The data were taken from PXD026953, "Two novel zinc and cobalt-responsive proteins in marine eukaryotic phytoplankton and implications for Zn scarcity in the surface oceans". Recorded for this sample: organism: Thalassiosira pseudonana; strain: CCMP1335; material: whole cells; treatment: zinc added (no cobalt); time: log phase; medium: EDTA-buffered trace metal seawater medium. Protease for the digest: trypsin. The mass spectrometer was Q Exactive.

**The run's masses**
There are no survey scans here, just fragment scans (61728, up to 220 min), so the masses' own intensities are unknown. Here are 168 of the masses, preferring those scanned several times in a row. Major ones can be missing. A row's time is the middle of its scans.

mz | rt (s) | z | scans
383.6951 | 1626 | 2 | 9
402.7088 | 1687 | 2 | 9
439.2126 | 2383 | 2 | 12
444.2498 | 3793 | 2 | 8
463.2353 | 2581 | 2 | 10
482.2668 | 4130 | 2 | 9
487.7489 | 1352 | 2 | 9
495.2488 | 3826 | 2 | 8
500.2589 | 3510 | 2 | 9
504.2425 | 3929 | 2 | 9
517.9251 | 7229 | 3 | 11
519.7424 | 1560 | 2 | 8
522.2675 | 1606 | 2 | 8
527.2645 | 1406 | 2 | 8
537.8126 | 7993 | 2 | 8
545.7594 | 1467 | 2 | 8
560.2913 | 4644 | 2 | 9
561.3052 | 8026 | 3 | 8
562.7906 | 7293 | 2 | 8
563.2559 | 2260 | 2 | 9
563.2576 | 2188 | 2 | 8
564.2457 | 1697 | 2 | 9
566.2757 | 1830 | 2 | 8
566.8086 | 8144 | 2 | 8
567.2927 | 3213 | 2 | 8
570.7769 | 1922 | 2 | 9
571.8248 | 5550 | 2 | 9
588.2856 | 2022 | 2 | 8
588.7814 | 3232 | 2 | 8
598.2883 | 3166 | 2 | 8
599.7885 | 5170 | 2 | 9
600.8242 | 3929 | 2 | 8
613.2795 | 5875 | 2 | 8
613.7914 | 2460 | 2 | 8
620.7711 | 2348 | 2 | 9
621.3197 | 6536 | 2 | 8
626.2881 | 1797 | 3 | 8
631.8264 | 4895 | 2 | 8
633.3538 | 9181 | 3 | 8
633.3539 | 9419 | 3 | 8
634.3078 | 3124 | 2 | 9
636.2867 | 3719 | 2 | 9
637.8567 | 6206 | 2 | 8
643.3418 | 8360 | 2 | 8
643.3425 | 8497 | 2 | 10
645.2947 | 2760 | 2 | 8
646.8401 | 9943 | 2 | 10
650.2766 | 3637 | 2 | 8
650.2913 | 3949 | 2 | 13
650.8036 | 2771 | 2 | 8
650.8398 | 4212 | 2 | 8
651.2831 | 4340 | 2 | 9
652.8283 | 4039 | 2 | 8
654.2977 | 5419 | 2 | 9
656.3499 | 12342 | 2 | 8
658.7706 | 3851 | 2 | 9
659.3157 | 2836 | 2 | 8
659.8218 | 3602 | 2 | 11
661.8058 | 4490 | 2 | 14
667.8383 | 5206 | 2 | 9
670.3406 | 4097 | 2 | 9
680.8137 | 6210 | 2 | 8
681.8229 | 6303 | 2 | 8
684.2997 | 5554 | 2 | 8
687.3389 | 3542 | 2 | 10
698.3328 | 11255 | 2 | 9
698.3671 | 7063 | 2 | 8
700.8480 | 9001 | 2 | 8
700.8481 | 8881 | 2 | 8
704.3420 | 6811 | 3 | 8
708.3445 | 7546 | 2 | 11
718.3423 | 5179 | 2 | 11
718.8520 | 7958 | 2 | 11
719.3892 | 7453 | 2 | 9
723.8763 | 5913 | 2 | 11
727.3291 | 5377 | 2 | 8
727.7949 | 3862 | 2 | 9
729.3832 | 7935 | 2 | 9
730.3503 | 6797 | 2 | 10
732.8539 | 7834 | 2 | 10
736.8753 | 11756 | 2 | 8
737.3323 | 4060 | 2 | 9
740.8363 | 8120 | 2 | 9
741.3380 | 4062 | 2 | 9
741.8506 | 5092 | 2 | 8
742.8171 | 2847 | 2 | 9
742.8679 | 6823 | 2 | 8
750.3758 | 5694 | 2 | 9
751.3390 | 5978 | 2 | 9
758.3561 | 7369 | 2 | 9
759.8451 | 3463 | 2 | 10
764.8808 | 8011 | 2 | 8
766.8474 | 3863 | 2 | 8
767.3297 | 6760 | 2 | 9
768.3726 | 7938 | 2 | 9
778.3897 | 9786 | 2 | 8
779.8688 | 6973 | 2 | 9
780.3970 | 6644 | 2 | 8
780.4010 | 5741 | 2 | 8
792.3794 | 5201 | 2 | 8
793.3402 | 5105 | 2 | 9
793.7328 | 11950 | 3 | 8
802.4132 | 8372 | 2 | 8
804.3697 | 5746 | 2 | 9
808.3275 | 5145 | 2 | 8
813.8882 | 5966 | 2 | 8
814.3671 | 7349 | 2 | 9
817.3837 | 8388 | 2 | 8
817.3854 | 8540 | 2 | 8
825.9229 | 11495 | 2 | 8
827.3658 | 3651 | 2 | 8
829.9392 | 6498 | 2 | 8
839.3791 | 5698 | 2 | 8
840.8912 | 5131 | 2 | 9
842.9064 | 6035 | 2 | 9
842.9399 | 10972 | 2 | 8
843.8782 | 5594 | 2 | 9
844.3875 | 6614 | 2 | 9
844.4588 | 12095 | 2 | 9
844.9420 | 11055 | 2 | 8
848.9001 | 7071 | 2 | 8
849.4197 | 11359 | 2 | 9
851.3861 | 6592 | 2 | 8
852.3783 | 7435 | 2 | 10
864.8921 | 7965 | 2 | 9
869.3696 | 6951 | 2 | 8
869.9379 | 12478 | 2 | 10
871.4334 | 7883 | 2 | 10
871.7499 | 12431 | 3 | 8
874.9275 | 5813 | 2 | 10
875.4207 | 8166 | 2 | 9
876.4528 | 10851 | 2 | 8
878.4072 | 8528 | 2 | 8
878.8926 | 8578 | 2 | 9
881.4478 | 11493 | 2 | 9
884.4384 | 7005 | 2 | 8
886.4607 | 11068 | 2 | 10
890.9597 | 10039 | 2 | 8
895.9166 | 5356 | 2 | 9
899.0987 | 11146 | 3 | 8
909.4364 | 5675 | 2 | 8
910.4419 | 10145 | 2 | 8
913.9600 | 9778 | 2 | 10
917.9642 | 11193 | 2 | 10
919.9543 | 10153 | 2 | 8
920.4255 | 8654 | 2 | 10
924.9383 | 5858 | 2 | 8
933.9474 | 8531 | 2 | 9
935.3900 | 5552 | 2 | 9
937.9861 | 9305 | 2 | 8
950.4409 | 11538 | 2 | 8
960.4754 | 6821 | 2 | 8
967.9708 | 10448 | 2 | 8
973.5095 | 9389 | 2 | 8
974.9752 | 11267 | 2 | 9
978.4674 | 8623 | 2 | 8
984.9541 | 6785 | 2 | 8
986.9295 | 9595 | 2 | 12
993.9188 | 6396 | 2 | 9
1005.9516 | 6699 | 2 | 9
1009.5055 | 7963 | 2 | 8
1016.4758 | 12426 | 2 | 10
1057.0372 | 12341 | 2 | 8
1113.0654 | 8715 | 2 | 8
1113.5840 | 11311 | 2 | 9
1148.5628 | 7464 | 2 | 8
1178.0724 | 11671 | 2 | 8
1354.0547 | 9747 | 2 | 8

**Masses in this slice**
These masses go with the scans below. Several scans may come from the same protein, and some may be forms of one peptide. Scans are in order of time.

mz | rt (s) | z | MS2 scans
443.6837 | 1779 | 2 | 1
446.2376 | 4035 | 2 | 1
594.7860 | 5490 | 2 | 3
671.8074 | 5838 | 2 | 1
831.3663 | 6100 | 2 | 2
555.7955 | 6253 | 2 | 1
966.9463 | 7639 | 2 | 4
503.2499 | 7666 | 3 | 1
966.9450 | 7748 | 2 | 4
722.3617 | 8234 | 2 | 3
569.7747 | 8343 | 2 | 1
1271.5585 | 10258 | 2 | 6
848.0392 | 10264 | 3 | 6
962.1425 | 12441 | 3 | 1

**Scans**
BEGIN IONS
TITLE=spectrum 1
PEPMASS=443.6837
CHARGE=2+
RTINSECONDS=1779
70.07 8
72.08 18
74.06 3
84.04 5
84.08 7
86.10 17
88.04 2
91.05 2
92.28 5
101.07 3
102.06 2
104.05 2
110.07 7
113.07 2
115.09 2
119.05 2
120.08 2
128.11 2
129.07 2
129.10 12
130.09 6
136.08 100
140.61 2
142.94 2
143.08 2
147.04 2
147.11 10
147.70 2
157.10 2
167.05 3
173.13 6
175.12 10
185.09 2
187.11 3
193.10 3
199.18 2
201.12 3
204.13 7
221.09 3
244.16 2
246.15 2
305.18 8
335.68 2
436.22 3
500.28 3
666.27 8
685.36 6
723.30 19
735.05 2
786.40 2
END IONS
Best match: YGDDMTGK [99%]
Protein: ferredoxin--NADP(+) reductase (THAPSDRAFT_25892, B8CGL9, Thalassiosira pseudonana)
Peak labels: y1 = 147.11, y2 = 204.13, y3 = 305.18, y4 = 436.22, y6 = 666.27, y7 = 723.30, b2 = 221.09, y1-18 = 129.10, y1-17 = 130.09, y2-17 = 187.11, a2 = 193.10, T immonium = 74.06, K-17 immonium = 84.08, D immonium = 88.04, M immonium = 104.05, Y immonium = 136.08

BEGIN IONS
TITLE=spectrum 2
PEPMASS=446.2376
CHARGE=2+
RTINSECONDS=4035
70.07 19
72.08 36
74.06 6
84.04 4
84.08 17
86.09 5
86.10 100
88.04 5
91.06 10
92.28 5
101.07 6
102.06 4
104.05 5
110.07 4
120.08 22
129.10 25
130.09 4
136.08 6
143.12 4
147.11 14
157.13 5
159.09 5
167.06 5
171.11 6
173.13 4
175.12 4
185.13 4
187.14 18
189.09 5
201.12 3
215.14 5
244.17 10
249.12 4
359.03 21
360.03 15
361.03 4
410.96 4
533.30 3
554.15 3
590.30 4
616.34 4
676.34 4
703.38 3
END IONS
Best match: not identified

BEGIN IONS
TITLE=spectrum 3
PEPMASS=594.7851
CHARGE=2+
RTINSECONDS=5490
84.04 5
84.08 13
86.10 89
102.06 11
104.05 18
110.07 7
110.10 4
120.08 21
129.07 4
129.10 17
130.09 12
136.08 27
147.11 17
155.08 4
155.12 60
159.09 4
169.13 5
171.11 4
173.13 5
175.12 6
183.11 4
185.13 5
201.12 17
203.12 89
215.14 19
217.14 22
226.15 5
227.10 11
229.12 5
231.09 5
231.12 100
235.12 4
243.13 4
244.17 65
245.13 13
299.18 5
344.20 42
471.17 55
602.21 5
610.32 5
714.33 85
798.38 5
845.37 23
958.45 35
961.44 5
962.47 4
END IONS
Best match: VMLMPEEDPK [99%]
Protein: ferredoxin--NADP(+) reductase (THAPSDRAFT_25892, B8CGL9, Thalassiosira pseudonana)
Peak labels: y1 = 147.11, y2 = 244.17, y6 = 714.33, y7 = 845.37, y8 = 958.45, b2 = 231.12, b3 = 344.20, y1-18 = 129.10, y1-17 = 130.09, y2-18 = 226.15, a2 = 203.12, int(ML-28) = 217.14, int(PE) = 227.10, int(ML) = 245.13, int(PEED) = 471.17, E-18 immonium = 84.04, K-17 immonium = 84.08, L/I immonium = 86.10, E immonium = 102.06, M immonium = 104.05

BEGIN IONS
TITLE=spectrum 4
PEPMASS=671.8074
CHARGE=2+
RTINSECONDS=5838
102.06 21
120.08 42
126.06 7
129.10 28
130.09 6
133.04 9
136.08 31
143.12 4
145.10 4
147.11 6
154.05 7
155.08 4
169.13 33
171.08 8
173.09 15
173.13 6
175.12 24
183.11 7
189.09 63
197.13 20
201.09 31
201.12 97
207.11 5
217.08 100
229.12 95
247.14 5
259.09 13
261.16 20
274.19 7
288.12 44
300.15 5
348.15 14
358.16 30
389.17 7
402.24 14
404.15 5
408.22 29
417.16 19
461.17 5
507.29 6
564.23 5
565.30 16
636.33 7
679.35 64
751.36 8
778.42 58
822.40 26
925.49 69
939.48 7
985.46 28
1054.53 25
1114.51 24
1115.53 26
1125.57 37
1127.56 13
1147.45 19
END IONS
Best match: VEEYADEVFNK [90%]
Protein: ferredoxin--NADP(+) reductase (THAPSDRAFT_25892, B8CGL9, Thalassiosira pseudonana)
Peak labels: y1 = 147.11, y2 = 261.16, y3 = 408.22, y4 = 507.29, y5 = 636.33, y6 = 751.36, y7 = 822.40, y8 = 985.46, y9 = 1114.51, b2 = 229.12, b3 = 358.16, y1-18 = 129.10, y1-17 = 130.09, a2 = 201.12, E immonium = 102.06, F immonium = 120.08, Y immonium = 136.08, y9 13C = 1115.53
Likely also present: SEAEFVNYQVR/2 at m/z 671.32, with y1 = 175.12, b2 = 217.08, y2 = 274.19, b3 = 288.12, y3 = 402.24, b4 = 417.16, b5 = 564.23, y5 = 679.35, y6 = 778.42, y7 = 925.49, y8 = 1054.53, y9 = 1125.57

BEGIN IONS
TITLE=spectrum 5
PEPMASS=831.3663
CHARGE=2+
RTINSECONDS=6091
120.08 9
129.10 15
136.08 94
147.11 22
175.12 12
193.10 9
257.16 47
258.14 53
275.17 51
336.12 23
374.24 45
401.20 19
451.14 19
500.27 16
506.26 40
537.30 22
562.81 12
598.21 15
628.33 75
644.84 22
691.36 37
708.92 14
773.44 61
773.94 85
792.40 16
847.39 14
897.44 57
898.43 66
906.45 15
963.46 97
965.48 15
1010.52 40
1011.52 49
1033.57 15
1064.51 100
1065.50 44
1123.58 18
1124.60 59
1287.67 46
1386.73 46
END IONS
Best match: YGDDFTGNTGSLC(cam)VR [99%]
Protein: a variant or close relative of ferredoxin--NADP(+) reductase (THAPSDRAFT_25892, B8CGL9, Thalassiosira pseudonana)
Peak labels: y1 = 175.12, y6 = 691.36, y7 = 792.40, y8 = 906.45, y9 = 963.46, y10 = 1064.51, b3 = 336.12, b4 = 451.14, b5 = 598.21, y2-17 = 257.16, a2 = 193.10, int(GSL) = 258.14, F immonium = 120.08, Y immonium = 136.08

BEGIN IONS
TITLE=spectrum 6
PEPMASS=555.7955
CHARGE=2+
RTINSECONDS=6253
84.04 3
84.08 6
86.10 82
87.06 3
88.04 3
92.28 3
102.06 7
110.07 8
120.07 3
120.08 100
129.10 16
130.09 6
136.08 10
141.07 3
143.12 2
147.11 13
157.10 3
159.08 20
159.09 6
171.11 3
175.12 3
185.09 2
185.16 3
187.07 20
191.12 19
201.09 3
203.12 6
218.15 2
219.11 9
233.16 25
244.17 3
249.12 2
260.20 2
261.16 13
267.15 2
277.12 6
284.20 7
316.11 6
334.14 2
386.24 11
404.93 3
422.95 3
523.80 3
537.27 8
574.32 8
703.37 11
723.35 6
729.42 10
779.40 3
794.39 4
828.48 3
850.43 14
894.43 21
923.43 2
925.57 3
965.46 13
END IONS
Best match: LFFESTPAAK [99%]
Protein: a variant or close relative of ferredoxin--NADP(+) reductase (THAPSDRAFT_25892, B8CGL9, Thalassiosira pseudonana)
Peak labels: y1 = 147.11, y2 = 218.15, y4 = 386.24, y6 = 574.32, y7 = 703.37, y8 = 850.43, b2 = 261.16, b4 = 537.27, y1-18 = 129.10, y1-17 = 130.09, a2 = 233.16, int(FE-28) = 249.12, int(FE) = 277.12, E-18 immonium = 84.04, K-17 immonium = 84.08, L/I immonium = 86.10, E immonium = 102.06, F immonium = 120.08
Likely also present: FADENFELK/2 at m/z 556.77, with b2 = 219.11, y2 = 260.20, b3 = 334.14, y6 = 779.40, y7 = 894.43, y8 = 965.46

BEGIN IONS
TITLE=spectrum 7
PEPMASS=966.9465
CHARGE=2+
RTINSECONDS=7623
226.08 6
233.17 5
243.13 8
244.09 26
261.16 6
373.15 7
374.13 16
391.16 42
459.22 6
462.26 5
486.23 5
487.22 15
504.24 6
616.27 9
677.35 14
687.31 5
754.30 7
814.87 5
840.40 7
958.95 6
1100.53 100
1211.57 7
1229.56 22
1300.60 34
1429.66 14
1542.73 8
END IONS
Best match: QDFLEAEPYYSQDTVK [99%]
Protein: ferredoxin--NADP(+) reductase (THAPSDRAFT_25892, B8CGL9, Thalassiosira pseudonana)
Peak labels: y4 = 462.26, y6 = 677.35, y7 = 840.40, y9 = 1100.53, y10 = 1229.56, y11 = 1300.60, y12 = 1429.66, y13 = 1542.73, b2 = 244.09, b3 = 391.16, b4 = 504.24, y10-18 = 1211.57, b2-18 = 226.08, b3-18 = 373.15, b3-17 = 374.13, b4-18 = 486.23, b4-17 = 487.22, b5-17 = 616.27, int(FL-28) = 233.17, int(LE) = 243.13, int(FL) = 261.16

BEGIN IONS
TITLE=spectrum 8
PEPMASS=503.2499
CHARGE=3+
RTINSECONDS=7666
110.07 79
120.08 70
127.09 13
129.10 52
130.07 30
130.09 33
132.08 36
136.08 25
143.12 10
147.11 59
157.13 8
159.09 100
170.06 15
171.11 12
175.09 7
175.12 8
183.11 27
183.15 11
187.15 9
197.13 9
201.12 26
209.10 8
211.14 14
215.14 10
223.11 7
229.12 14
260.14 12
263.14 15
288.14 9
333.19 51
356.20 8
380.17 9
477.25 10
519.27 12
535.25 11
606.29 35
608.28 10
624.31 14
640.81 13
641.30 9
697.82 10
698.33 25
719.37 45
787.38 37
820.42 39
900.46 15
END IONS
Best match: LDNGAHIYFC(cam)GLK [99%]
Protein: ferredoxin--NADP(+) reductase (THAPSDRAFT_25892, B8CGL9, Thalassiosira pseudonana)
Peak labels: y1 = 147.11, y4 = 477.25, y5 = 624.31, y6 = 787.38, y7 = 900.46, y8^2 = 519.27, y12^2 = 697.82, b2 = 229.12, b6 = 608.28, y1-18 = 129.10, y1-17 = 130.09, a2 = 201.12, int(NGAH) = 380.17, H immonium = 110.07, F immonium = 120.08, Y immonium = 136.08

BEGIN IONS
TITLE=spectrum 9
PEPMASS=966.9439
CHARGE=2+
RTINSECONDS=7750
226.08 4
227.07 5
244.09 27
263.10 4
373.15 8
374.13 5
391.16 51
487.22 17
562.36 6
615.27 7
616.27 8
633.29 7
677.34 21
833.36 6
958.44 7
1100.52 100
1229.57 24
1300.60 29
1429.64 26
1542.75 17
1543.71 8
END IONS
The same precursor as scan 7, but 2 min later. Recurring here: scan 7's b2, b3, y6, y9, y10, y11 and y12.
Best match: QDFLEAEPYYSQDTVK [90%]
Protein: ferredoxin--NADP(+) reductase (THAPSDRAFT_25892, B8CGL9, Thalassiosira pseudonana)
Peak labels: y6 = 677.34, y9 = 1100.52, y10 = 1229.57, y11 = 1300.60, y12 = 1429.64, b2 = 244.09, b3 = 391.16, b5 = 633.29, b7 = 833.36, b2-18 = 226.08, b2-17 = 227.07, b3-18 = 373.15, b3-17 = 374.13, b4-17 = 487.22, b5-18 = 615.27, b5-17 = 616.27, int(DF) = 263.10

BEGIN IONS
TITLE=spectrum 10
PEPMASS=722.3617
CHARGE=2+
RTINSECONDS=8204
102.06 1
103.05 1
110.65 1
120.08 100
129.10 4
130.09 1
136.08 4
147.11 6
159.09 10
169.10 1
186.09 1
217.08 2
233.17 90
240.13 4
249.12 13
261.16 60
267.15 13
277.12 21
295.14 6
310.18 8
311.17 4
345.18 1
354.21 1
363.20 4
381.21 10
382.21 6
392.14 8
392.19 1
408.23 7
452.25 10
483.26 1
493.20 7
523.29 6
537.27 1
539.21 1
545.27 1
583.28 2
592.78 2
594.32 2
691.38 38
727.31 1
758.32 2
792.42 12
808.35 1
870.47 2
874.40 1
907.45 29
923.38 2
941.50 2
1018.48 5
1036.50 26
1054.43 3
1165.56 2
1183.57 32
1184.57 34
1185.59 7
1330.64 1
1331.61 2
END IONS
Best match: LFFEDTPAAAAYK [99%]
Protein: ferredoxin--NADP(+) reductase (THAPSDRAFT_25892, B8CGL9, Thalassiosira pseudonana)
Peak labels: y1 = 147.11, y2 = 310.18, y3 = 381.21, y4 = 452.25, y5 = 523.29, y6 = 594.32, y7 = 691.38, y8 = 792.42, y9 = 907.45, y10 = 1036.50, y11 = 1183.57, y12 = 1330.64, b2 = 261.16, b3 = 408.23, b4 = 537.27, y1-18 = 129.10, y1-17 = 130.09, y3-18 = 363.20, y10-18 = 1018.48, y11-18 = 1165.56, y11-18^2 = 583.28, a2 = 233.17, int(PA) = 169.10, int(DT) = 217.08, int(PAA) = 240.13, int(FE-28) = 249.12, int(FF-28) = 267.15, int(FE) = 277.12, int(FF) = 295.14, int(PAAA) = 311.17, int(PAAAA) = 382.21, int(FEDT) = 493.20, int(FFED) = 539.21, int(PAAAAY) = 545.27, E immonium = 102.06, F immonium = 120.08, Y immonium = 136.08, y11 13C = 1184.57

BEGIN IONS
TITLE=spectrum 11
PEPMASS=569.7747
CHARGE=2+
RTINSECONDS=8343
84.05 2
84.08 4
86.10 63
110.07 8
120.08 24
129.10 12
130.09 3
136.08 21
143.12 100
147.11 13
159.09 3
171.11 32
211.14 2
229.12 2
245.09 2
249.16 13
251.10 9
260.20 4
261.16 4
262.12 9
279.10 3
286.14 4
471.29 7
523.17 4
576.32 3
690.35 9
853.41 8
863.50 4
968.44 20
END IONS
Best match: GLDYDEWIK [40%]; else GIDYDEWLK [40%]; else GLDYDEWLK [15%]
Protein: a variant or close relative of ferredoxin--NADP(+) reductase (THAPSDRAFT_25892, B8CGL9, Thalassiosira pseudonana)
Peak labels, taking the likeliest candidate: y1 = 147.11, y2 = 260.20, y5 = 690.35, y6 = 853.41, y7 = 968.44, b2 = 171.11, b3 = 286.14, y1-18 = 129.10, y1-17 = 130.09, a2 = 143.12, int(LD) = 229.12, int(DY-28) = 251.10, int(DY) = 279.10, int(DYDE) = 523.17, E-18 immonium = 84.05, K-17 immonium = 84.08, L/I immonium = 86.10, Y immonium = 136.08, W immonium = 159.09

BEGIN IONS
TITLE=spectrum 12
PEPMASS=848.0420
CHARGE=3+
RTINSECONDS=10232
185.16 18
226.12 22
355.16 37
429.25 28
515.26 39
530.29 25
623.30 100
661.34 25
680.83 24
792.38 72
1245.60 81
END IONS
Best match: GIC(cam)SNFLC(cam)DTEPGAEVMMTGPAGK [60%]
Protein: ferredoxin--NADP(+) reductase (THAPSDRAFT_25892, B8CGL9, Thalassiosira pseudonana), if the peptide is right
Peak labels: y5 = 429.25, y6 = 530.29, y7 = 661.34, y13 = 1245.60, y13^2 = 623.30, b7 = 792.38, int(PGA) = 226.12, int(EPGA) = 355.16

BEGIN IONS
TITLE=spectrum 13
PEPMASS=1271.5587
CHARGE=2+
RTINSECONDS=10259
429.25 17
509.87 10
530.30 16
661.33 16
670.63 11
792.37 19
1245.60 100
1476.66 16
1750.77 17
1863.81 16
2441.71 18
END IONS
Best match: GIC(cam)SNFLC(cam)DTEPGAEVMMTGPAGK [90%]
Protein: ferredoxin--NADP(+) reductase (THAPSDRAFT_25892, B8CGL9, Thalassiosira pseudonana)
Peak labels: y5 = 429.25, y6 = 530.30, y7 = 661.33, y13 = 1245.60, y18 = 1863.81, b7 = 792.37

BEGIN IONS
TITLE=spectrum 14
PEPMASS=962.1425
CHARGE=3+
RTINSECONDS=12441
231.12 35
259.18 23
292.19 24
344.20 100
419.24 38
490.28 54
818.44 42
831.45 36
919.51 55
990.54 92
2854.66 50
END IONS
Best match: VMLMPEEDPKTDYIMVATGTGIAPFR as its M+2 isotope [90%]
Protein: ferredoxin--NADP(+) reductase (THAPSDRAFT_25892, B8CGL9, Thalassiosira pseudonana)
Peak labels: y3 = 419.24, y4 = 490.28, y9 = 919.51, y10 = 990.54, b2 = 231.12, b3 = 344.20

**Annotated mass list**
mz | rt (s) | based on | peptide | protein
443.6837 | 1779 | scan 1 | YGDDMTGK | ferredoxin--NADP(+) reductase (B8CGL9)
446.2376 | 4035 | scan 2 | unknown | -
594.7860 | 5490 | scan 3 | VMLMPEEDPK | ferredoxin--NADP(+) reductase (B8CGL9)
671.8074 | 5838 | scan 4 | VEEYADEVFNK | ferredoxin--NADP(+) reductase (B8CGL9)
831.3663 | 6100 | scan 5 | YGDDFTGNTGSLC(cam)VR | a variant or close relative of ferredoxin--NADP(+) reductase (B8CGL9)
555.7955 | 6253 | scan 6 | LFFESTPAAK | a variant or close relative of ferredoxin--NADP(+) reductase (B8CGL9)
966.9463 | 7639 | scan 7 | QDFLEAEPYYSQDTVK | ferredoxin--NADP(+) reductase (B8CGL9)
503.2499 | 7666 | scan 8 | LDNGAHIYFC(cam)GLK | ferredoxin--NADP(+) reductase (B8CGL9)
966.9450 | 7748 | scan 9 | QDFLEAEPYYSQDTVK | ferredoxin--NADP(+) reductase (B8CGL9)
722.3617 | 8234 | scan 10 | LFFEDTPAAAAYK | ferredoxin--NADP(+) reductase (B8CGL9)
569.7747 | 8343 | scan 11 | GLDYDEWIK (I or L uncertain) | a variant or close relative of ferredoxin--NADP(+) reductase (B8CGL9)
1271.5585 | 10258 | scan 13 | GIC(cam)SNFLC(cam)DTEPGAEVMMTGPAGK | ferredoxin--NADP(+) reductase (B8CGL9)
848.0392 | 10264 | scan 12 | GIC(cam)SNFLC(cam)DTEPGAEVMMTGPAGK (uncertain) | ferredoxin--NADP(+) reductase (B8CGL9), if the peptide is right
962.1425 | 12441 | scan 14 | VMLMPEEDPKTDYIMVATGTGIAPFR as its M+2 isotope | ferredoxin--NADP(+) reductase (B8CGL9)

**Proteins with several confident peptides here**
- Scans 1, 3, 4, 5, 6, 7, 8, 9, 10, 11, 13 and 14: 11 peptides of ferredoxin--NADP(+) reductase (THAPSDRAFT_25892, B8CGL9, Thalassiosira pseudonana) or of its close relatives. Scan 12 may belong here too.